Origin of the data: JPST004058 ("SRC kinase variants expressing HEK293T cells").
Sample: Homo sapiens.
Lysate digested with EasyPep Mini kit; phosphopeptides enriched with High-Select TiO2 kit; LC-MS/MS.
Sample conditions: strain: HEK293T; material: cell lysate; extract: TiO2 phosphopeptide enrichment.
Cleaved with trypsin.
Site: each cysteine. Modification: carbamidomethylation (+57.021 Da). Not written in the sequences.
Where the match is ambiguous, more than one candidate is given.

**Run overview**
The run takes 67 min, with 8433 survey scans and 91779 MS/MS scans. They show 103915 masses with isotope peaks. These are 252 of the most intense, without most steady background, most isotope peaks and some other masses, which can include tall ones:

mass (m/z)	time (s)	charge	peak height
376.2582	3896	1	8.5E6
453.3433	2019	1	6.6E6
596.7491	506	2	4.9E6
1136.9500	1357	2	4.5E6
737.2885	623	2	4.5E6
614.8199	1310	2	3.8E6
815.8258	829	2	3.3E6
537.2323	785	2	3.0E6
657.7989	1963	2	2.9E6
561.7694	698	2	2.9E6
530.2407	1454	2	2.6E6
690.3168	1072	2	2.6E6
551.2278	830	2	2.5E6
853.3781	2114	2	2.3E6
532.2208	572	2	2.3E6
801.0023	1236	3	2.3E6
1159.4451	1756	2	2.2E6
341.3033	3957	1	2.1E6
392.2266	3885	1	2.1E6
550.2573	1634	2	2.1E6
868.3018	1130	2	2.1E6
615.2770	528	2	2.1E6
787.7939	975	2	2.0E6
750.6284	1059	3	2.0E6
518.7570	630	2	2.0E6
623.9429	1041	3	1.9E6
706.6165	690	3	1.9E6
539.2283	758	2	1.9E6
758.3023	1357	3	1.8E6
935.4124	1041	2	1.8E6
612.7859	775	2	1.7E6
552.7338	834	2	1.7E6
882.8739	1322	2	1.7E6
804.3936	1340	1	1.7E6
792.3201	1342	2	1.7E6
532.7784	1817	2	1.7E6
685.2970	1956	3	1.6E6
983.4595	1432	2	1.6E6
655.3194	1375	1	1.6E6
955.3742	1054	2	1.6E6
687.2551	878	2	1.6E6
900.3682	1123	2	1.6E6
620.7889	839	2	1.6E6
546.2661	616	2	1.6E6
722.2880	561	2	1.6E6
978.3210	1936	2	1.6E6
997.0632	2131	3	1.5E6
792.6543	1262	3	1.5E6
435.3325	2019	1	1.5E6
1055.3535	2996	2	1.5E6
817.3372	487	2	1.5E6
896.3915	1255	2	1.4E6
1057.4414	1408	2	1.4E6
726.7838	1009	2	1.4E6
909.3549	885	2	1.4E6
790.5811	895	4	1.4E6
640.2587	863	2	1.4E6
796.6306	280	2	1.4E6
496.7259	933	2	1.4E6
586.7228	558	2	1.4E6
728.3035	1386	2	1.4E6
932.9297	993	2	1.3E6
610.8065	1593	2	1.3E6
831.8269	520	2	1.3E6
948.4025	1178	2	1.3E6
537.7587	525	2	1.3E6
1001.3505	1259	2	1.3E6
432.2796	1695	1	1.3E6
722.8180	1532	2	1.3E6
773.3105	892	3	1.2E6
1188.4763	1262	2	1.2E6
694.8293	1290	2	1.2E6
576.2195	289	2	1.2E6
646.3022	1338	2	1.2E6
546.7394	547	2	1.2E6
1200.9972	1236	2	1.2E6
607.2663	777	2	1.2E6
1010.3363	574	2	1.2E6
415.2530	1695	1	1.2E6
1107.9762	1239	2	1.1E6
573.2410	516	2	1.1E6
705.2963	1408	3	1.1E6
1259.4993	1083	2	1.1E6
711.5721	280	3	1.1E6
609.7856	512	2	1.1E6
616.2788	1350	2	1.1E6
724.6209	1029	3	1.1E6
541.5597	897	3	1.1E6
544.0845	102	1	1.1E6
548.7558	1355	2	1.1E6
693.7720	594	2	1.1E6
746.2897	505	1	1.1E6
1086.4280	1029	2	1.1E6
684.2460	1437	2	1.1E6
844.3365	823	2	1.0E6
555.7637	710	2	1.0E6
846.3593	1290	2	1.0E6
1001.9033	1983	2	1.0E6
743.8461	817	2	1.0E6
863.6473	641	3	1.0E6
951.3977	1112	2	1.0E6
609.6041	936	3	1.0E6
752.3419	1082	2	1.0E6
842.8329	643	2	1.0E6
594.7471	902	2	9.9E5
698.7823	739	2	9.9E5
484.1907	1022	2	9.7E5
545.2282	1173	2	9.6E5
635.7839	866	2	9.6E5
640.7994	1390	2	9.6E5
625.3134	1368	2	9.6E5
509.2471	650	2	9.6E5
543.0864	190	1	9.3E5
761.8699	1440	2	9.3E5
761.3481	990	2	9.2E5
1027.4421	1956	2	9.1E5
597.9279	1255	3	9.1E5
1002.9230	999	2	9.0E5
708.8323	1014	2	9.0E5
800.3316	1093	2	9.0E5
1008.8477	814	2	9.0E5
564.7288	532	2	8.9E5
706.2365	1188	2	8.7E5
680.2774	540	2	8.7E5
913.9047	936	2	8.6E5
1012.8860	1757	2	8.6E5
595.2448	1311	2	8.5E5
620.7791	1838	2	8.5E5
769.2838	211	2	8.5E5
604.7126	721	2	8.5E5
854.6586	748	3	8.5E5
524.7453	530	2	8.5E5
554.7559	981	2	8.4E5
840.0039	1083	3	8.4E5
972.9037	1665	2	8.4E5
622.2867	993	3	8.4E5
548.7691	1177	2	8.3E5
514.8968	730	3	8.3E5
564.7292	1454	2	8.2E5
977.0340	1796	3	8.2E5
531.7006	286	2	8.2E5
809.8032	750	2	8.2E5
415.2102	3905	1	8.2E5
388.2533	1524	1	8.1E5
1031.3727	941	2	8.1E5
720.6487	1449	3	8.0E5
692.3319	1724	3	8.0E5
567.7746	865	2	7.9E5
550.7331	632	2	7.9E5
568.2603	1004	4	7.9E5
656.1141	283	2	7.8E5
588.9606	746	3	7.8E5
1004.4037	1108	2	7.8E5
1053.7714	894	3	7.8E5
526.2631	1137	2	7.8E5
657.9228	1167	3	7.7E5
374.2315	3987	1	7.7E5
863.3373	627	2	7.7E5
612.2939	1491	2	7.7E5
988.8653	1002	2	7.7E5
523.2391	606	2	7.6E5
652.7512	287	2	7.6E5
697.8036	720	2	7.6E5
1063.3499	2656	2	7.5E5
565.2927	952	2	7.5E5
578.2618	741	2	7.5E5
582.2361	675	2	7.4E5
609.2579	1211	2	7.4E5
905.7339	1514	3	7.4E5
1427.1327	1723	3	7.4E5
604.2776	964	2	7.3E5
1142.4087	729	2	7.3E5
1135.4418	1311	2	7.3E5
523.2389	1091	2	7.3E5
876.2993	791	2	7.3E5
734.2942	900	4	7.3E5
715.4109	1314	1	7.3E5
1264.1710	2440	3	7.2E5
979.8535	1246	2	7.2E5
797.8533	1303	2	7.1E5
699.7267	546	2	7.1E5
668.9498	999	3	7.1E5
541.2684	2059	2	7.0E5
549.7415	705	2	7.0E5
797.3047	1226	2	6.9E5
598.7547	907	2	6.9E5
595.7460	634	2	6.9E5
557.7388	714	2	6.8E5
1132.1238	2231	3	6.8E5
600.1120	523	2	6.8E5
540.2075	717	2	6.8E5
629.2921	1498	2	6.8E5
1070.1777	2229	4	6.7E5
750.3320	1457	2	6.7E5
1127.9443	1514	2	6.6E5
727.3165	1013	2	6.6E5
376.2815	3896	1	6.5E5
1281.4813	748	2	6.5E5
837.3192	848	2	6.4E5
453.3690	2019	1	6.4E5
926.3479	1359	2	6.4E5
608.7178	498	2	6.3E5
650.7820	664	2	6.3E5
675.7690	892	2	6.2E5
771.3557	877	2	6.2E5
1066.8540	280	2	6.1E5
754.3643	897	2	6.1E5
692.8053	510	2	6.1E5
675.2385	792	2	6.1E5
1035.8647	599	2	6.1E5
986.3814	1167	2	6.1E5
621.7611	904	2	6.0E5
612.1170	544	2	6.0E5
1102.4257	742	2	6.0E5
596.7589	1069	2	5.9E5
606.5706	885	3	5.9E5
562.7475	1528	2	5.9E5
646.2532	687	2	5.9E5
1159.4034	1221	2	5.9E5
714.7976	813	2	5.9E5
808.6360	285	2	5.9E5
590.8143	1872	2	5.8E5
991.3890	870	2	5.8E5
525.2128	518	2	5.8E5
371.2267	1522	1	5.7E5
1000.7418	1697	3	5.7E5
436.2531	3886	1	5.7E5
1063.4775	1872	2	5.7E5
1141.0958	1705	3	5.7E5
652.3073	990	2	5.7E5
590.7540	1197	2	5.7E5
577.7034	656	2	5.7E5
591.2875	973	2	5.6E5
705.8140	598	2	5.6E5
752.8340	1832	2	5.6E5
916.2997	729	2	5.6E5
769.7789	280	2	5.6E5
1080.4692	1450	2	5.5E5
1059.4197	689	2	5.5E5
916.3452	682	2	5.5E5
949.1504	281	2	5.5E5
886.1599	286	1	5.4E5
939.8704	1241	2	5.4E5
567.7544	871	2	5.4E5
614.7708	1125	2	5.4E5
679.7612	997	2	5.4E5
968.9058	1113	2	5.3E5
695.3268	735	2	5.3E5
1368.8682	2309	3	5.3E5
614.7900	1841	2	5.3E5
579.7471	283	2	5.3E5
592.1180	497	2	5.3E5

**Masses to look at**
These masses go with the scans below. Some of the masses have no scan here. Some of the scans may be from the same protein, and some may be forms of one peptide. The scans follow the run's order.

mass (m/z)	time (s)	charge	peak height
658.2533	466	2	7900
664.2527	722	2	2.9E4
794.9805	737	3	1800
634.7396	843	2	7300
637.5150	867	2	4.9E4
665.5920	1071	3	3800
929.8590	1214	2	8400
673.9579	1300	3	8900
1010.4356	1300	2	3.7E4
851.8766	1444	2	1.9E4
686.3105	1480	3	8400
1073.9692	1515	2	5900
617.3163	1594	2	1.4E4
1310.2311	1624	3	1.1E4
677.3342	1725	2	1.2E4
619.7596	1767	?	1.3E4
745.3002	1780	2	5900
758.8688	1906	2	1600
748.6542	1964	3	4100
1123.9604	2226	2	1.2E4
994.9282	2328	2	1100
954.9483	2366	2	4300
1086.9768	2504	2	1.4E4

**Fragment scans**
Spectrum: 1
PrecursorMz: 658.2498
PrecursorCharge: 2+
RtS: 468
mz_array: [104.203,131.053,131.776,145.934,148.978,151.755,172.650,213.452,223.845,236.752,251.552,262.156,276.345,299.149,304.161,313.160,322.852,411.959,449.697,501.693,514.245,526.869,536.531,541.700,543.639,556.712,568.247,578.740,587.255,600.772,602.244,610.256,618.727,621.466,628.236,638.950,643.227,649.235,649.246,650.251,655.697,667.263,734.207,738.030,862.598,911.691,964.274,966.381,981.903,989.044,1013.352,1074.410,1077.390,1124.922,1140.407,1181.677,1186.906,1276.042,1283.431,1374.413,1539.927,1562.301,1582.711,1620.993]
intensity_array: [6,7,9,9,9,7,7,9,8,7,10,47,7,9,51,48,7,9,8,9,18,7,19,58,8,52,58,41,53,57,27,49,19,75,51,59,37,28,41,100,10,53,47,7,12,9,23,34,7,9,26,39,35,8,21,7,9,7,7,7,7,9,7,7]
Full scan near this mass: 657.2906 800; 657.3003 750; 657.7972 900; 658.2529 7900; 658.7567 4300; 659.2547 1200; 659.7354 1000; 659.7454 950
Best match: HTANY(ph)DTEER
Estimated probability: 0.60
Source protein: Protein SCAF11 (SCAF11, Q99590), if the peptide is right
Assignments:
m/z 304.161: y2
m/z 649.246: precursor-H2O++
m/z 1077.390: y8

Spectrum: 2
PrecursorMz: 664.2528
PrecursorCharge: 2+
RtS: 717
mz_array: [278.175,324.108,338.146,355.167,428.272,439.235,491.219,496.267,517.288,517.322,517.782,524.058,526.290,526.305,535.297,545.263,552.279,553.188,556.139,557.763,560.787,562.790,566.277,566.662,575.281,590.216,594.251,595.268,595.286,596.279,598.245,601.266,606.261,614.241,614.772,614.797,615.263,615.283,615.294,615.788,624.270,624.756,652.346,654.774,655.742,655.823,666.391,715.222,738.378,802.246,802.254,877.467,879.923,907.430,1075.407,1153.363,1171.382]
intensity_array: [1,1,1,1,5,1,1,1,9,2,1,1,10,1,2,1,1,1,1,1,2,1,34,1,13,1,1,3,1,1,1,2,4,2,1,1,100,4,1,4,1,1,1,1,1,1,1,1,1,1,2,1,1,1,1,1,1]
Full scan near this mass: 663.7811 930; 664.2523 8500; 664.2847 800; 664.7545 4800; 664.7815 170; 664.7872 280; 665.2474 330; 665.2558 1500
Best match: RS(ph)ES(ph)LS(ph)PRR
Estimated probability: 0.70
Source protein: Protein SCAF11 (SCAF11, Q99590), if the peptide is right
Assignments:
m/z 324.108: b2
m/z 355.167: b3-H3PO4
m/z 428.272: y3
m/z 595.268: y4
m/z 615.263: precursor-H3PO4++
m/z 655.742: precursor-NH3++
m/z 715.222: b5-H2O
m/z 802.254: b6-H3PO4
m/z 1153.363: b8
m/z 1171.382: y8

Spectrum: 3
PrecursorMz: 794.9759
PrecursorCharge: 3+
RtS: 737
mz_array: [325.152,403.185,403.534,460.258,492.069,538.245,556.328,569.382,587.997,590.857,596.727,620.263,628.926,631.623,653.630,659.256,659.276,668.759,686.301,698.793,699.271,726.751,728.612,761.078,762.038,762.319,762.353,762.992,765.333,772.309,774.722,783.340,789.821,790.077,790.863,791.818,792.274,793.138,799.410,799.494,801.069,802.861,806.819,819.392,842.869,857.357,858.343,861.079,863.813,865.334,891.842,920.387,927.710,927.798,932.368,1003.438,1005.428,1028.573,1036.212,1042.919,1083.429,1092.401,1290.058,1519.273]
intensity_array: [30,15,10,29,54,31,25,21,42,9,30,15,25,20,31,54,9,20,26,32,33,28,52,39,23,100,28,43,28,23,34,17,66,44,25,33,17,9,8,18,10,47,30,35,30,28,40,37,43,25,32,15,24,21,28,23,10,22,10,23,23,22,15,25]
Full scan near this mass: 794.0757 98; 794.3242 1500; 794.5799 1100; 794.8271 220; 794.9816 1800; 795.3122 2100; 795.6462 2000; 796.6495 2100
Best match: LSSDES(ph)PRNPGCSGSGDQHCR
Estimated probability: 0.60
Also possible: LSS(ph)DESPRNPGCSGSGDQHCR (0.05)
Source protein: AP-4 complex accessory subunit RUSC2 (RUSC2, Q8N2Y8), if the peptide is right
Assignments for the leading candidate:
m/z 403.185: b4
m/z 659.256: y12++
m/z 762.319: precursor-H3PO4+++
m/z 772.309: y6
m/z 842.869: y15++
m/z 1042.919: y19-H3PO4++

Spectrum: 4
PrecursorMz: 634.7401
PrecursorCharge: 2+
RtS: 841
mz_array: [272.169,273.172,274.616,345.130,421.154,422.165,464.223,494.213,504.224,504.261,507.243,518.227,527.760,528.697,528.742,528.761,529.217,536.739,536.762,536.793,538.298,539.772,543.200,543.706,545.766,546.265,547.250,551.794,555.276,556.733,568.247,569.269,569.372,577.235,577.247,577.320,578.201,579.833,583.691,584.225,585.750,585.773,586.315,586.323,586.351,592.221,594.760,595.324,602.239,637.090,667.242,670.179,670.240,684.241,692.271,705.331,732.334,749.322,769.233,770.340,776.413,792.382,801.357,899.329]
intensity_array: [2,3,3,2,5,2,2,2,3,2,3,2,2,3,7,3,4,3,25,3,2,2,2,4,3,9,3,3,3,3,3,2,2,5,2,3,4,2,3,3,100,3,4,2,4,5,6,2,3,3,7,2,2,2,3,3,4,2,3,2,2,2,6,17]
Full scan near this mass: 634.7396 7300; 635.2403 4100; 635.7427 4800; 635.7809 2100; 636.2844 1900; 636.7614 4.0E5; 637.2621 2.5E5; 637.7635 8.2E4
Best match: IDRDS(ph)YS(ph)PR
Estimated probability: 0.95
Source protein: Protein SCAF11 (SCAF11, Q99590)
Assignments:
m/z 272.169: y2
m/z 421.154: y3-H2O
m/z 504.261: y4-H3PO4
m/z 529.217: y8-H3PO4++
m/z 569.269: b5-H3PO4
m/z 578.201: y8++
m/z 584.225: y4-H2O
m/z 585.750: precursor-H3PO4++
m/z 602.239: y4
m/z 667.242: b5
m/z 732.334: b6-H3PO4
m/z 769.233: y5
m/z 899.329: b7-H3PO4

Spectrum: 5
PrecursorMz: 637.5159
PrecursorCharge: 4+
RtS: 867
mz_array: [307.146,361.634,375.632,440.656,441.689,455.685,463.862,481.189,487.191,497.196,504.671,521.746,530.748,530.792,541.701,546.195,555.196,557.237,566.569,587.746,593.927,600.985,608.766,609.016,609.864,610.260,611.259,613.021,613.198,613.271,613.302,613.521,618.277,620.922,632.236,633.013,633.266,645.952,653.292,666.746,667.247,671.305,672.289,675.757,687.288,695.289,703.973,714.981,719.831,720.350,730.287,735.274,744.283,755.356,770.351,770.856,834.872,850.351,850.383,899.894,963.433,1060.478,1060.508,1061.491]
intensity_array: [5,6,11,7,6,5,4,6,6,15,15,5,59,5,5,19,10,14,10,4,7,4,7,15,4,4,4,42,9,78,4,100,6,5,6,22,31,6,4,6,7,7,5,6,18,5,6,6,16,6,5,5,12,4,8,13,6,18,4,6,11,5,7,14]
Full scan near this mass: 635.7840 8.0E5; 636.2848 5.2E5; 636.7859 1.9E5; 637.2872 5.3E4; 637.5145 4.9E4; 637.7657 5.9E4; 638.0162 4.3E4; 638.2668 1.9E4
Best match: RDS(ph)SSHEETPGSHPLYGHGECK
Estimated probability: 0.45
Also possible: RDSSS(ph)HEETPGSHPLYGHGECK (0.30); RDSS(ph)SHEETPGSHPLYGHGECK (0.25)
Source protein: Forkhead box protein P4 (FOXP4, Q8IVH2)
Assignments for the leading candidate:
m/z 307.146: y2
m/z 375.632: b6++
m/z 455.685: b8-H3PO4++
m/z 497.196: internal-HEET
m/z 504.671: b8++
m/z 521.746: y9-H2O++
m/z 530.748: y9++
m/z 546.195: b9-H2O++
m/z 555.196: b9++
m/z 566.569: b15+++
m/z 613.021: precursor-H3PO4++++
m/z 613.198: b5
m/z 613.271: precursor-H3PO4++++ M+1
m/z 613.521: precursor-H3PO4++++ M+2
m/z 620.922: b16+++
m/z 632.236: b11++
m/z 633.013: precursor-H2O++++
m/z 633.266: precursor-NH3++++
m/z 666.746: b12-H2O++
m/z 667.247: b12-H2O++ M+1
m/z 671.305: y12++
m/z 675.757: b12++
m/z 687.288: y6
m/z 695.289: b13-H3PO4++
m/z 719.831: y13++
m/z 735.274: b13-H2O++
m/z 744.283: b13++
m/z 770.351: y14++
m/z 770.856: y14++ M+1
m/z 834.872: y15++
m/z 850.351: y7
m/z 963.433: y8
m/z 1060.478: y9

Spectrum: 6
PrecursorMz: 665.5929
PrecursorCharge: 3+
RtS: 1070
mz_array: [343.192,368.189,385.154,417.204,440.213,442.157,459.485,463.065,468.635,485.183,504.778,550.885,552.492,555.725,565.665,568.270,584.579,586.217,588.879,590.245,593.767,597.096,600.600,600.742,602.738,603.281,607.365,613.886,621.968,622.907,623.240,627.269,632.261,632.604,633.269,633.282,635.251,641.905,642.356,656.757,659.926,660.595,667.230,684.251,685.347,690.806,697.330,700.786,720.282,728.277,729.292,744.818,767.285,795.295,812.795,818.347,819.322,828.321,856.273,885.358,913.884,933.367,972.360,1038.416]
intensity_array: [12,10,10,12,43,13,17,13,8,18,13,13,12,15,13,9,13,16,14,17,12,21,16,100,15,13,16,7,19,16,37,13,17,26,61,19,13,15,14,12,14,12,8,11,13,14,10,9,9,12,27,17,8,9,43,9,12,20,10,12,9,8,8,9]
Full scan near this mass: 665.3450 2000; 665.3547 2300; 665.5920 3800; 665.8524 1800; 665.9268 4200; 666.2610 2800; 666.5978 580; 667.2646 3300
Best match: AGLES(ph)GAEPGDGDS(ph)DTTKK
Estimated probability: 0.55
Also possible: AGLES(ph)GAEPGDGDSDT(ph)TKK (0.15); AGLES(ph)GAEPGDGDSDTT(ph)KK (0.15)
Source protein: H/ACA ribonucleoprotein complex subunit DKC1 (DKC1, O60832)
Assignments for the leading candidate:
m/z 417.204: y8-H3PO4++
m/z 440.213: b5-H3PO4
m/z 442.157: internal-PGDGD
m/z 568.270: b7-H3PO4
m/z 600.742: y11++
m/z 622.907: y17+++
m/z 656.757: y12-NH3++
m/z 659.926: precursor-NH3+++
m/z 700.786: y13++
m/z 720.282: y14-H2O++
m/z 729.292: y14++
m/z 795.295: b8
m/z 812.795: y15++
m/z 828.321: y16-H3PO4++

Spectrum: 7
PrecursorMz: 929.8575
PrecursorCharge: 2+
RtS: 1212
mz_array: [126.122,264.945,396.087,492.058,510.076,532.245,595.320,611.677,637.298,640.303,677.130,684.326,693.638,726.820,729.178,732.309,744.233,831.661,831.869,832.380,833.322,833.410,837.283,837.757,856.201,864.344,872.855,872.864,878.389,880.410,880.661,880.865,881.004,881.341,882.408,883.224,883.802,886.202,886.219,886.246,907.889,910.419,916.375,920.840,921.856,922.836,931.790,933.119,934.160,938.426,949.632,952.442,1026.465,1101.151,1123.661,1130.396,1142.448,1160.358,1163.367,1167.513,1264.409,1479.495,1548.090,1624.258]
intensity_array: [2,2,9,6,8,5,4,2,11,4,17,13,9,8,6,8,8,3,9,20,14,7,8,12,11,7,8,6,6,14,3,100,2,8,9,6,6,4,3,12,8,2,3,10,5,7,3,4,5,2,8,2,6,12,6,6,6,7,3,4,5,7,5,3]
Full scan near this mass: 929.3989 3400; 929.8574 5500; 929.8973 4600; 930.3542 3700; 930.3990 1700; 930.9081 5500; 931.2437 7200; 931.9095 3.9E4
Best match: GNGS(ph)GGSRENSTVDFS(ph)K
Estimated probability: 0.30
Also possible: GNGS(ph)GGS(ph)RENSTVDFSK (0.20); GNGS(ph)GGSRENS(ph)TVDFSK (0.05)
Source protein: Isoform 6 of Sodium bicarbonate cotransporter 3 (SLC4A7, Q9Y6M7-6) (or a close relative), if the peptide is right
Assignments for the leading candidate:
m/z 396.087: b4
m/z 732.309: y13++
m/z 880.865: precursor-H3PO4++
m/z 920.840: precursor-H2O++

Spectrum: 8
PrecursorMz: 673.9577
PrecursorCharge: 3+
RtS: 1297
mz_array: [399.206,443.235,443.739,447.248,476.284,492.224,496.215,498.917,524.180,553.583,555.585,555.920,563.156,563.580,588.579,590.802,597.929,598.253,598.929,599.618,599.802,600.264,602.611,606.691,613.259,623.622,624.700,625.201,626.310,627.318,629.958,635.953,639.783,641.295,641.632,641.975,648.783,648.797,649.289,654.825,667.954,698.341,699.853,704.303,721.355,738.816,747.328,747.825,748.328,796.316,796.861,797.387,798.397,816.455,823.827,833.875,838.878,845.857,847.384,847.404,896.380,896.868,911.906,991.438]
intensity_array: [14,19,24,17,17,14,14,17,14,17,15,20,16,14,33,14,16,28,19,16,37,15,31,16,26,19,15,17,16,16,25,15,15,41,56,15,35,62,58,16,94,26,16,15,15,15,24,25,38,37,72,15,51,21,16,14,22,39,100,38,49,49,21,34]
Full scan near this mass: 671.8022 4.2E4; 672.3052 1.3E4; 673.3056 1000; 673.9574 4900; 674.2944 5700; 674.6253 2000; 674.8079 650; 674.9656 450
Best match: VETVS(ph)QPSES(ph)PKDTIDK
Estimated probability: 0.95
Source protein: Protein SCAF11 (SCAF11, Q99590)
Assignments:
m/z 443.235: y8-H3PO4++
m/z 492.224: y8++
m/z 599.802: y11-H3PO4++
m/z 600.264: y10++
m/z 626.310: b6-H3PO4
m/z 639.783: y11-H2O++
m/z 641.295: precursor-H3PO4+++
m/z 641.632: precursor-H3PO4+++ M+1
m/z 648.783: y11++
m/z 667.954: precursor-H2O+++
m/z 704.303: y12-NH3++
m/z 747.328: y13-H3PO4++
m/z 747.825: y13-H3PO4++ M+1
m/z 748.328: y13-H3PO4++ M+2
m/z 796.316: y13++
m/z 796.861: y14-H3PO4++
m/z 816.455: y7
m/z 845.857: y14++
m/z 847.384: y15-H3PO4++
m/z 896.380: y15++
m/z 911.906: y16-H3PO4++

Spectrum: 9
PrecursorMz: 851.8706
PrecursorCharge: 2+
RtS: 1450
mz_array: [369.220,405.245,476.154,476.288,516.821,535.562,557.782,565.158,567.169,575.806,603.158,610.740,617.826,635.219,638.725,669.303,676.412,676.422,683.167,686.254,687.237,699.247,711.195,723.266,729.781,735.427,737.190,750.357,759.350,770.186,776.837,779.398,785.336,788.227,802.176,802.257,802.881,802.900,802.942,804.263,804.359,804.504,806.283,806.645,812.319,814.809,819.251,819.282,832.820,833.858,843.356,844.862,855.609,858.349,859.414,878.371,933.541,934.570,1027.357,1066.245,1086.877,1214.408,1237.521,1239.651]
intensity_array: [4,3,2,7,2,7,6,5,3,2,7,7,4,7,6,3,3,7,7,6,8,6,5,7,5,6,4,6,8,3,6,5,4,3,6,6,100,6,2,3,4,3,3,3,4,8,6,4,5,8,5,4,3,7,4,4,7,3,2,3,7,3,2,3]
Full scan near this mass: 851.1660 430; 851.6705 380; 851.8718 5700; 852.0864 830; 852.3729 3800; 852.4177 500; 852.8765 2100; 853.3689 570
Best match: DAS(ph)DGEDEKPPLPPR
Estimated probability: 0.90
Source protein: Phosphatidylinositol 3,4,5-trisphosphate 5-phosphatase 2 (INPPL1, O15357)
Assignments:
m/z 369.220: y3
m/z 405.245: internal-PPLP
m/z 617.826: y11++
m/z 676.412: y6
m/z 770.186: b7
m/z 785.336: y14-H2O++
m/z 802.881: precursor-H3PO4++
m/z 804.504: y7
m/z 843.356: precursor-NH3++
m/z 933.541: y8

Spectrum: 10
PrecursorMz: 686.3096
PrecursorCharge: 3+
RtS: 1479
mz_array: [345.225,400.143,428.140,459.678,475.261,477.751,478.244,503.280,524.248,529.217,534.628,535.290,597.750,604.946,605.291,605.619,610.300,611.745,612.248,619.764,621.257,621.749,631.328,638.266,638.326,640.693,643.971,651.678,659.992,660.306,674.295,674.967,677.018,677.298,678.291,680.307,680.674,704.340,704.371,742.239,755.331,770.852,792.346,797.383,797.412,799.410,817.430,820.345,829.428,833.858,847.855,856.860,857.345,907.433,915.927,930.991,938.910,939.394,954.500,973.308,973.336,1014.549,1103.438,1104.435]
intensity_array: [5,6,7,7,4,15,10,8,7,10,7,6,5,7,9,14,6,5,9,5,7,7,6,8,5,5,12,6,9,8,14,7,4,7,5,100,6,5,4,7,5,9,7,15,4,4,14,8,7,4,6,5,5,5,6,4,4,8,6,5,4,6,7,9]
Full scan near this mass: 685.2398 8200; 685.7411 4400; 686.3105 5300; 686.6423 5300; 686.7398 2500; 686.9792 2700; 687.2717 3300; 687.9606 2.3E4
Best match: EDGSKY(ph)ETIHLTEEPTK
Estimated probability: 0.85
Source protein: Activity-dependent neuroprotector homeobox protein (ADNP, Q9H2P0)
Assignments:
m/z 477.751: y8++
m/z 611.745: b10-H2O++
m/z 612.248: b10-NH3++
m/z 677.298: b11++
m/z 680.307: precursor-H2O+++
m/z 704.340: y6
m/z 742.239: b6-H2O
m/z 770.852: y12++
m/z 792.346: b13++
m/z 799.410: y7-H2O
m/z 817.430: y7
m/z 847.855: b14-H2O++
m/z 856.860: b14++
m/z 954.500: y8
m/z 973.308: b8-NH3
m/z 1103.438: b9
m/z 1104.435: b9 M+1

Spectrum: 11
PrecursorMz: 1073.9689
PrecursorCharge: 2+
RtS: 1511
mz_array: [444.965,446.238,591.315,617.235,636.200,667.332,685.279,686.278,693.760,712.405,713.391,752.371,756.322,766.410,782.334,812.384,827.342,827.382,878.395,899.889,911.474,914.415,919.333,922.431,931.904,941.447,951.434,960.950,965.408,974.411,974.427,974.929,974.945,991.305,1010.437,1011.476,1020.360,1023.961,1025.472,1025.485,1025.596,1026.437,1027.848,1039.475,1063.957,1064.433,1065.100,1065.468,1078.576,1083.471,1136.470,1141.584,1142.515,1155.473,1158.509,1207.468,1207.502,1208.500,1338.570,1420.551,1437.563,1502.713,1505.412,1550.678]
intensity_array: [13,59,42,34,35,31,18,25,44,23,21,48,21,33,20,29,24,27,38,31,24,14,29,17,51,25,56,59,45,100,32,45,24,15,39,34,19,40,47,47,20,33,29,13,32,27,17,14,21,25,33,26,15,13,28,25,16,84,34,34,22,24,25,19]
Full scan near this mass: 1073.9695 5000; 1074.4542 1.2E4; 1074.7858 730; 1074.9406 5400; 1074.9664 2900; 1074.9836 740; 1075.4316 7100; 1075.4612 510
Best match: GAAPEGDSAALAEES(ph)PPAPSSR
Estimated probability: 0.90
Source protein: Ras-associating and dilute domain-containing protein (RADIL, Q96JH8)
Assignments:
m/z 446.238: y4
m/z 685.279: b8
m/z 756.322: b9
m/z 812.384: y17-H3PO4++
m/z 827.342: b10
m/z 922.431: b11-H2O
m/z 960.950: y20-H3PO4++
m/z 965.408: y19-H2O++
m/z 974.427: y19++
m/z 974.929: y19++ M+1
m/z 1011.476: b12
m/z 1065.468: precursor-NH3++
m/z 1136.470: y10
m/z 1207.502: y11
m/z 1338.570: b15-H3PO4

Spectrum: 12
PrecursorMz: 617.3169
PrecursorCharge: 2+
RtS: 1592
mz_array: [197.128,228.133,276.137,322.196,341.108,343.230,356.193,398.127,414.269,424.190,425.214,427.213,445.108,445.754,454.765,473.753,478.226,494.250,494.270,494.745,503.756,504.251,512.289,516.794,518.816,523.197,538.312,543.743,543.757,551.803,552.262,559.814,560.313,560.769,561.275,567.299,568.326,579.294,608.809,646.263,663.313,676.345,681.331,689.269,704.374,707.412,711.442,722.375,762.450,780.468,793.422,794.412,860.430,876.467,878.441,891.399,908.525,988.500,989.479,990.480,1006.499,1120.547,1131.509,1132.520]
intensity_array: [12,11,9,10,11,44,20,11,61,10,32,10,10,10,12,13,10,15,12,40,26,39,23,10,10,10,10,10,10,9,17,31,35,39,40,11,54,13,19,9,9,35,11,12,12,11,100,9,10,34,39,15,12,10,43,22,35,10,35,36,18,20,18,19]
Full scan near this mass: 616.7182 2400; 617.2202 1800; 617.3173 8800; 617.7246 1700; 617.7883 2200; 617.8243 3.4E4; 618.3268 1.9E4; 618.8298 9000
Best match: LNQS(ph)PSLAPVK
Estimated probability: 0.99
Source protein: Activity-dependent neuroprotector homeobox protein (ADNP, Q9H2P0)
Assignments:
m/z 197.128: internal-PV
m/z 228.133: b2
m/z 343.230: y3
m/z 356.193: b3
m/z 414.269: y4
m/z 425.214: b4-H3PO4
m/z 454.765: y9-H3PO4++
m/z 494.745: y9-H2O++
m/z 503.756: y9++
m/z 523.197: b4
m/z 552.262: y10-NH3++
m/z 560.769: y10++
m/z 561.275: y10++ M+1
m/z 568.326: precursor-H3PO4++
m/z 608.809: precursor-NH3++
m/z 689.269: b6-H2O
m/z 711.442: y7
m/z 722.375: b7-H3PO4
m/z 780.468: y8-H3PO4
m/z 793.422: b8-H3PO4
m/z 860.430: y8-H2O
m/z 878.441: y8
m/z 891.399: b8
m/z 908.525: y9-H3PO4
m/z 988.500: y9-H2O
m/z 989.479: y9-NH3
m/z 990.480: y9-NH3 M+1
m/z 1006.499: y9
m/z 1120.547: y10

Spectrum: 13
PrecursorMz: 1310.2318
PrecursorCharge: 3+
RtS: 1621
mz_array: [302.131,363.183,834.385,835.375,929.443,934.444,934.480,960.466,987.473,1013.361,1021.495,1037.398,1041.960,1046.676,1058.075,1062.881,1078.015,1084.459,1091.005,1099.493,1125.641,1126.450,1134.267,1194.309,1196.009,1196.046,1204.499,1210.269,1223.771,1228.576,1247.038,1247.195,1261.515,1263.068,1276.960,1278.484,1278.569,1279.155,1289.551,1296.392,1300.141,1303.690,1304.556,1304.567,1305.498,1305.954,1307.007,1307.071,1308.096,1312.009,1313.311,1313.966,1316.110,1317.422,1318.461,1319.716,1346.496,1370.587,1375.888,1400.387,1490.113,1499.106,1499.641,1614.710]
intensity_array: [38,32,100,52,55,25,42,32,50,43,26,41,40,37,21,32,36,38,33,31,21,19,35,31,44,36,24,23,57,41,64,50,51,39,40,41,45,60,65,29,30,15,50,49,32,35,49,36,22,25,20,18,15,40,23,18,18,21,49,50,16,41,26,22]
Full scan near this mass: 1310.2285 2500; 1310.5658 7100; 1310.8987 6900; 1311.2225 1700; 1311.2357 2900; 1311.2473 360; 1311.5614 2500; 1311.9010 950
Best match: AETAS(ph)QSQRSPISDNSGCDAPGNSNPSLSVPSSAESEK
Estimated probability: 0.20
Also possible: AETASQSQRS(ph)PISDNSGCDAPGNSNPSLSVPSSAESEK (0.20); AETASQS(ph)QRSPISDNSGCDAPGNSNPSLSVPSSAESEK (0.10)
Source protein: Protein SCAF11 (SCAF11, Q99590), if the peptide is right
Assignments for the leading candidate:
m/z 302.131: b3
m/z 363.183: y3
m/z 834.385: y8
m/z 929.443: y19++
m/z 1126.450: b10
m/z 1196.009: y24++
m/z 1304.556: precursor-NH3+++
m/z 1490.113: b29-NH3++

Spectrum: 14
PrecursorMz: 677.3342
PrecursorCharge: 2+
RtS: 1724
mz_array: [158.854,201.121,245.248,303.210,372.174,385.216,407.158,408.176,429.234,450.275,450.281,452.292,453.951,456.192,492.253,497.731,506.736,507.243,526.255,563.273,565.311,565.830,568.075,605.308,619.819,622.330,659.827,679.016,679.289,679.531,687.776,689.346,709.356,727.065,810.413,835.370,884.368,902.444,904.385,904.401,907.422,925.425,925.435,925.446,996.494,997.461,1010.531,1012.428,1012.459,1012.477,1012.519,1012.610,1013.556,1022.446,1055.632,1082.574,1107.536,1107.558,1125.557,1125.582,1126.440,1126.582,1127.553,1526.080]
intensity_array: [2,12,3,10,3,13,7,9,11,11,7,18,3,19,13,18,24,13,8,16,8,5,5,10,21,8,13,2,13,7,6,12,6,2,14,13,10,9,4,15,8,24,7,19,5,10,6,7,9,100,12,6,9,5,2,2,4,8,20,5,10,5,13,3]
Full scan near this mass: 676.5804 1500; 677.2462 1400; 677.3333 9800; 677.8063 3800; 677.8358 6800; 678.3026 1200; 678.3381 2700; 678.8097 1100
Best match: DIISDTSGDFRK
Estimated probability: 0.99
Source protein: Annexin A2 (ANXA2, P07355) (or a close relative)
Assignments:
m/z 201.121: a2
m/z 303.210: y2
m/z 407.158: internal-SGDF
m/z 429.234: b4
m/z 450.281: y3
m/z 497.731: y9-H2O++
m/z 506.736: y9++
m/z 526.255: b5-H2O
m/z 563.273: y10++
m/z 565.311: y4
m/z 605.308: y5-NH3
m/z 619.819: y11++
m/z 622.330: y5
m/z 709.356: y6
m/z 810.413: y7
m/z 904.385: b9
m/z 907.422: y8-H2O
m/z 925.435: y8
m/z 1012.477: y9
m/z 1107.536: y10-H2O
m/z 1125.557: y10

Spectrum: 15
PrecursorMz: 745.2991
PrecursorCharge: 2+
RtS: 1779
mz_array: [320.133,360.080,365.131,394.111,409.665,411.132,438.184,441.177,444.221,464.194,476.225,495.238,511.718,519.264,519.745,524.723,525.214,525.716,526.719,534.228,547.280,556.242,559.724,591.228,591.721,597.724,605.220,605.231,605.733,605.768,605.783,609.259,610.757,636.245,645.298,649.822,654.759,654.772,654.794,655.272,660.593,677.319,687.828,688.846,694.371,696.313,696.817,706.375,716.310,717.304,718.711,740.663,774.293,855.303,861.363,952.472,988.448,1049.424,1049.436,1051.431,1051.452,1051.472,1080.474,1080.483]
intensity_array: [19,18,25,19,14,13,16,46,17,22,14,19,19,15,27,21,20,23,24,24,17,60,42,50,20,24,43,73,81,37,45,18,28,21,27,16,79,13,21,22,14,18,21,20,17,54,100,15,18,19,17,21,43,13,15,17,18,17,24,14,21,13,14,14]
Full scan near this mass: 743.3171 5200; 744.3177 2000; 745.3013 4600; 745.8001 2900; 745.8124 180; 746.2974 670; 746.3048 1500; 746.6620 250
Best match: SRS(ph)PHEAGFCVY
Estimated probability: 0.85
Also possible: S(ph)RSPHEAGFCVY (0.15)
Source protein: RNA-binding protein 12 (RBM12, Q9NTZ6)
Assignments for the leading candidate:
m/z 394.111: b3-NH3
m/z 411.132: b3
m/z 441.177: y3
m/z 464.194: internal-GFCV
m/z 476.225: b9-H3PO4++
m/z 525.214: b9++
m/z 525.716: b9++ M+1
m/z 547.280: b5-H3PO4
m/z 556.242: b10-H3PO4++
m/z 605.231: b10++
m/z 605.733: b10++ M+1
m/z 605.768: b11-H3PO4++
m/z 654.759: b11++
m/z 696.313: precursor-H3PO4++
m/z 716.310: y6
m/z 774.293: b6
m/z 1049.424: b9

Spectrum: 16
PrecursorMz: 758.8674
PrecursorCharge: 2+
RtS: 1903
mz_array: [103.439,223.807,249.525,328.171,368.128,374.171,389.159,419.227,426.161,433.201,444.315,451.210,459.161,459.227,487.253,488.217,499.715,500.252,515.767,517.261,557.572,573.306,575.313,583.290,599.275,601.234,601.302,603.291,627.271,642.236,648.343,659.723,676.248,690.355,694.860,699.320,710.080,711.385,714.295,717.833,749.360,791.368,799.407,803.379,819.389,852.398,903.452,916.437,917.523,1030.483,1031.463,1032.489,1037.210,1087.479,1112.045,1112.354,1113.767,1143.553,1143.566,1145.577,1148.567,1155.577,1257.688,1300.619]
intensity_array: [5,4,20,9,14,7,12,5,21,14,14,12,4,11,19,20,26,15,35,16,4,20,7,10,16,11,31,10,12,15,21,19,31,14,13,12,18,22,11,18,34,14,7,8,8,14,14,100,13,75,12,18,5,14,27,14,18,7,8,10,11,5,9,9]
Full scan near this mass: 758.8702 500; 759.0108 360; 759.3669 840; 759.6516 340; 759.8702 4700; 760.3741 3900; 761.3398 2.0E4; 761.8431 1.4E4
Best match: EMILNPEGDVNSAK
Estimated probability: 0.90
Source protein: RNA-binding protein 12 (RBM12, Q9NTZ6)
Assignments:
m/z 374.171: b3
m/z 419.227: y4
m/z 487.253: b4
m/z 573.306: a5
m/z 583.290: b5-H2O
m/z 601.302: b5
m/z 690.355: y7
m/z 819.389: y8
m/z 916.437: y9
m/z 1030.483: y10
m/z 1143.566: y11

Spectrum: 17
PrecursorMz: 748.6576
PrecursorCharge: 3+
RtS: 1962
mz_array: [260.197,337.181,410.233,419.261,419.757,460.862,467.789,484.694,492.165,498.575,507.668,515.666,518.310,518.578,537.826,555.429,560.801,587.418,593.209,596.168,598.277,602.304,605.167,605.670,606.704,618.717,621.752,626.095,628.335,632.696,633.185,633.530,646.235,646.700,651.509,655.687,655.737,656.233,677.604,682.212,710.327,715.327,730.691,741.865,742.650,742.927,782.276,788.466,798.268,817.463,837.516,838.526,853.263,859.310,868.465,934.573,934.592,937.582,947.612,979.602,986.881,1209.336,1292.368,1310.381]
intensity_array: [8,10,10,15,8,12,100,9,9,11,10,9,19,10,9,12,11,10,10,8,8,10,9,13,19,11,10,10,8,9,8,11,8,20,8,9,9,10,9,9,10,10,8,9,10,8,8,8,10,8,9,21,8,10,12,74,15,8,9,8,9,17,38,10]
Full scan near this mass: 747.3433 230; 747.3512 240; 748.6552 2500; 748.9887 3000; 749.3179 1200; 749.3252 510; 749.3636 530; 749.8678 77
Best match: RESES(ph)ES(ph)DETPPAAPQLIK
Estimated probability: 0.45
Also possible: RES(ph)ESES(ph)DETPPAAPQLIK (0.40)
Source protein: H/ACA ribonucleoprotein complex subunit DKC1 (DKC1, O60832)
Assignments for the leading candidate:
m/z 260.197: y2
m/z 419.261: y8++
m/z 467.789: y9++
m/z 518.310: y10++
m/z 596.168: b9-H2O++
m/z 605.167: b9++
m/z 605.670: b9++ M+1
m/z 606.704: b10-H3PO4++
m/z 646.700: b10-H2O++
m/z 655.687: b10++
m/z 715.327: y13-NH3++
m/z 742.650: precursor-H2O+++
m/z 798.268: b6
m/z 837.516: y8
m/z 934.573: y9
m/z 1209.336: b9
m/z 1292.368: b10-H2O
m/z 1310.381: b10

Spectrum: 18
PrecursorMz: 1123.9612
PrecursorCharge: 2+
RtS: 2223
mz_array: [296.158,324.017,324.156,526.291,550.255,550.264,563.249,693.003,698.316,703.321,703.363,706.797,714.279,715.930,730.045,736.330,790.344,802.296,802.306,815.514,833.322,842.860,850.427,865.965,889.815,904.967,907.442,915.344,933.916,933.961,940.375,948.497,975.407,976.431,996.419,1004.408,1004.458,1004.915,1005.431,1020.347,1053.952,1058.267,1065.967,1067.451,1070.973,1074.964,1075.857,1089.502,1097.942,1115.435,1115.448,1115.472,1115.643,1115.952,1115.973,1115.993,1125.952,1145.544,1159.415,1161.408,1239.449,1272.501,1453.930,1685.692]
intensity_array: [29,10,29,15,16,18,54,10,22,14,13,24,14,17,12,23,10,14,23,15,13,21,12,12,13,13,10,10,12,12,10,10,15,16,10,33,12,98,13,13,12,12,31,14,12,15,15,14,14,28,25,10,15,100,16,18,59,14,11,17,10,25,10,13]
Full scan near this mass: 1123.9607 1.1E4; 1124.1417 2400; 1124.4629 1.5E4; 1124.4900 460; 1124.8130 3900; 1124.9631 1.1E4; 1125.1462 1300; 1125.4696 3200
Best match: (pyro)-QQPPEPEWIGDGESTS(ph)PSDK
Estimated probability: 0.40
Also possible: (pyro)-QQPPEPEWIGDGESTSPS(ph)DK (0.35); (pyro)-QQPPEPEWIGDGEST(ph)SPSDK (0.10); (pyro)-QQPPEPEWIGDGES(ph)TSPSDK (0.05)
Source protein: ATP-binding cassette sub-family F member 1 (ABCF1, Q8NE71)
Assignments for the leading candidate:
m/z 563.249: b5
m/z 703.321: y7-H3PO4
m/z 714.279: y6
m/z 975.407: b8
m/z 1004.408: y18++
m/z 1074.964: precursor-H3PO4++
m/z 1115.448: precursor-NH3++
m/z 1145.544: b10
m/z 1159.415: y11
m/z 1272.501: y12

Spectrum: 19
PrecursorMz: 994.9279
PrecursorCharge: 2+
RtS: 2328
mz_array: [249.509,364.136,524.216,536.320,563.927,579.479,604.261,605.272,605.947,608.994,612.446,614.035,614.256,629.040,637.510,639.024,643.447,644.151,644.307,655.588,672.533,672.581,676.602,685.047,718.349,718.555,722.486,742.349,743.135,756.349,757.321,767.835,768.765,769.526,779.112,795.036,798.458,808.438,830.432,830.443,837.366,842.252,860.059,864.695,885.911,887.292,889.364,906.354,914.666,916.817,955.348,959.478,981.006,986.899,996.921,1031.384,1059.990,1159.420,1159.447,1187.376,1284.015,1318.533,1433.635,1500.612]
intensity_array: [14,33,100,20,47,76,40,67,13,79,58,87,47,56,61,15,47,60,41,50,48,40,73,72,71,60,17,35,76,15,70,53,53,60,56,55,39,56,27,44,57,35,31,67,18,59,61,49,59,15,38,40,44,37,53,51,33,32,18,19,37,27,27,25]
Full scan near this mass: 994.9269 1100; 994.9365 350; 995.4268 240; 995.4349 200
Best match: AEDGSVIDY(ph)ELIDQDAR
Estimated probability: 0.80
Also possible: AEDGS(ph)VIDYELIDQDAR (0.10)
Source protein: Annexin A2 (ANXA2, P07355)
Assignments for the leading candidate:
m/z 604.261: y5
m/z 756.349: y12-H2O++
m/z 830.432: y7
m/z 837.366: y14++
m/z 959.478: y8
m/z 1159.420: b10
m/z 1500.612: b13

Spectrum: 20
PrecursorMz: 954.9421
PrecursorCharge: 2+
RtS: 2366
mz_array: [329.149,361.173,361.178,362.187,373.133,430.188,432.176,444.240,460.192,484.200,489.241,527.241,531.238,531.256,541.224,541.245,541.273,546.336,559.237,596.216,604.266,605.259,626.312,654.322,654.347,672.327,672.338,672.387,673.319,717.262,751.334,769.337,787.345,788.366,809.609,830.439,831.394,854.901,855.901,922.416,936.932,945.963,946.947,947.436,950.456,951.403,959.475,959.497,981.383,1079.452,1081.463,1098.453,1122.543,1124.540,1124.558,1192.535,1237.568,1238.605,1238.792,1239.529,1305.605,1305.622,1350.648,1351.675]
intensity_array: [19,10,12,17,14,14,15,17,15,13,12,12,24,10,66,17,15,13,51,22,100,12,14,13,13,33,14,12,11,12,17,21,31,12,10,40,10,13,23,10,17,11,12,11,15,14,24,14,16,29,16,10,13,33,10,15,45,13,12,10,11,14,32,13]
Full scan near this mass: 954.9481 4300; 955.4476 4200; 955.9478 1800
Best match: AEDGSVIDYELIDQDAR
Estimated probability: 0.99
Source protein: Annexin A2 (ANXA2, P07355)
Assignments:
m/z 361.178: y3
m/z 373.133: b4
m/z 489.241: y4
m/z 531.238: a6
m/z 541.224: b6-H2O
m/z 559.237: b6
m/z 604.266: y5
m/z 672.327: b7
m/z 769.337: b8-H2O
m/z 787.345: b8
m/z 830.439: y7
m/z 854.901: y15++
m/z 959.475: y8
m/z 1079.452: b10
m/z 1122.543: y9
m/z 1192.535: b11
m/z 1237.568: y10
m/z 1305.622: b12
m/z 1350.648: y11

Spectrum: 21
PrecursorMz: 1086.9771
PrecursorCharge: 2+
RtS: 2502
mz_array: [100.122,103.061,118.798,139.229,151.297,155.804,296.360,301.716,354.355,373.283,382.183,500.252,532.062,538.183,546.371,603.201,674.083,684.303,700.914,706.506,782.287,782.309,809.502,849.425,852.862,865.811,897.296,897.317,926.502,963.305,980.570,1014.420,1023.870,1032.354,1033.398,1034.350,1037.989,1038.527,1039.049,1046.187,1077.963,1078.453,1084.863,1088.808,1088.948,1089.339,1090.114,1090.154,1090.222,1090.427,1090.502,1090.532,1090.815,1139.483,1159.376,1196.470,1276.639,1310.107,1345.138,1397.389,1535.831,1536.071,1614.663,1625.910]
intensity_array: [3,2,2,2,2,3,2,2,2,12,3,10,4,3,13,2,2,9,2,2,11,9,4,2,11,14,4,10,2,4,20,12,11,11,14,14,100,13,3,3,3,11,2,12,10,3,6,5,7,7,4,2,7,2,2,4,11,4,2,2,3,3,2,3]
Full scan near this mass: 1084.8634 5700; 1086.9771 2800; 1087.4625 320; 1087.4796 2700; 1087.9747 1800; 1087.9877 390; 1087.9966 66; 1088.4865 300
Best match: RGTGQS(ph)DDSDIWDDTALIK
Estimated probability: 0.55
Source protein: Survival motor neuron protein (SMN1, Q16637), if the peptide is right
Assignments:
m/z 373.283: y3
m/z 500.252: b5
m/z 684.303: b7-H3PO4
m/z 782.287: b7
m/z 897.317: b8
m/z 1037.989: precursor-H3PO4++
m/z 1077.963: precursor-H2O++
m/z 1078.453: precursor-NH3++
m/z 1276.639: y11

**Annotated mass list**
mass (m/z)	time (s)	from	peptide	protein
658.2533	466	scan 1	HTANY(ph)DTEER (uncertain)	SCAF11, if the peptide is right
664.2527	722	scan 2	RS(ph)ES(ph)LS(ph)PRR (uncertain)	SCAF11, if the peptide is right
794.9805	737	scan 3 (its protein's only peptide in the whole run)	LSSDES(ph)PRNPGCSGSGDQHCR (uncertain)	RUSC2, if the peptide is right (rests on one peptide)
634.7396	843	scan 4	IDRDS(ph)YS(ph)PR	SCAF11
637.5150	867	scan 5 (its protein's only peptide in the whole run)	RDS(ph)SSHEETPGSHPLYGHGECK (site uncertain)	FOXP4 (rests on one peptide)
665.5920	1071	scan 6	AGLES(ph)GAEPGDGDS(ph)DTTKK (site uncertain)	DKC1
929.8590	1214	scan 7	GNGS(ph)GGSRENSTVDFS(ph)K (only a guess)	SLC4A7 (or a close relative), if the peptide is right
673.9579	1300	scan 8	VETVS(ph)QPSES(ph)PKDTIDK	SCAF11
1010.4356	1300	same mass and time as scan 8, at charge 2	VETVS(ph)QPSES(ph)PKDTIDK	SCAF11
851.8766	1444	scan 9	DAS(ph)DGEDEKPPLPPR	INPPL1
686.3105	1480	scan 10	EDGSKY(ph)ETIHLTEEPTK	ADNP
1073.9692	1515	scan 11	GAAPEGDSAALAEES(ph)PPAPSSR	RADIL
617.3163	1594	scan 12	LNQS(ph)PSLAPVK	ADNP
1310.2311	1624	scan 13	AETAS(ph)QSQRSPISDNSGCDAPGNSNPSLSVPSSAESEK (only a guess)	SCAF11, if the peptide is right
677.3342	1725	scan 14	DIISDTSGDFRK	ANXA2 (or a close relative)
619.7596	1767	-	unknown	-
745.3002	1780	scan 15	SRS(ph)PHEAGFCVY (site uncertain)	RBM12
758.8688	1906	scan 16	EMILNPEGDVNSAK	RBM12
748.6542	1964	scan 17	RESES(ph)ES(ph)DETPPAAPQLIK (site uncertain)	DKC1
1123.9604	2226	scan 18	(pyro)-QQPPEPEWIGDGESTS(ph)PSDK (site uncertain)	ABCF1
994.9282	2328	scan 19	AEDGSVIDY(ph)ELIDQDAR (site uncertain)	ANXA2
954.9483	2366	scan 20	AEDGSVIDYELIDQDAR	ANXA2
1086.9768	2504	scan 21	RGTGQS(ph)DDSDIWDDTALIK (uncertain)	SMN1, if the peptide is right

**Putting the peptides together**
- Scans 4 and 8: 2 peptides of Protein SCAF11 (SCAF11, Q99590). These scans cover residues 767-783 and 957-965 of its 1463 residues. Scans 1, 2 and 13 may belong here too.
- Scans 6 and 17: 2 peptides of H/ACA ribonucleoprotein complex subunit DKC1 (DKC1, O60832). These scans cover residues 449-467 and 481-499 of its 514 residues.
- Scans 10 and 12: 2 peptides of Activity-dependent neuroprotector homeobox protein (ADNP, Q9H2P0). These scans cover residues 706-716 and 931-947 of its 1102 residues.
- Scans 14, 19 and 20: 2 peptides of Annexin A2 (ANXA2, P07355). These scans cover residues 158-169 and 180-196 of its 339 residues. 1 of the peptides could also come from a close relative.
- Scans 15 and 16: 2 peptides of RNA-binding protein 12 (RBM12, Q9NTZ6). These scans cover residues 422-433 and 530-543 of its 932 residues.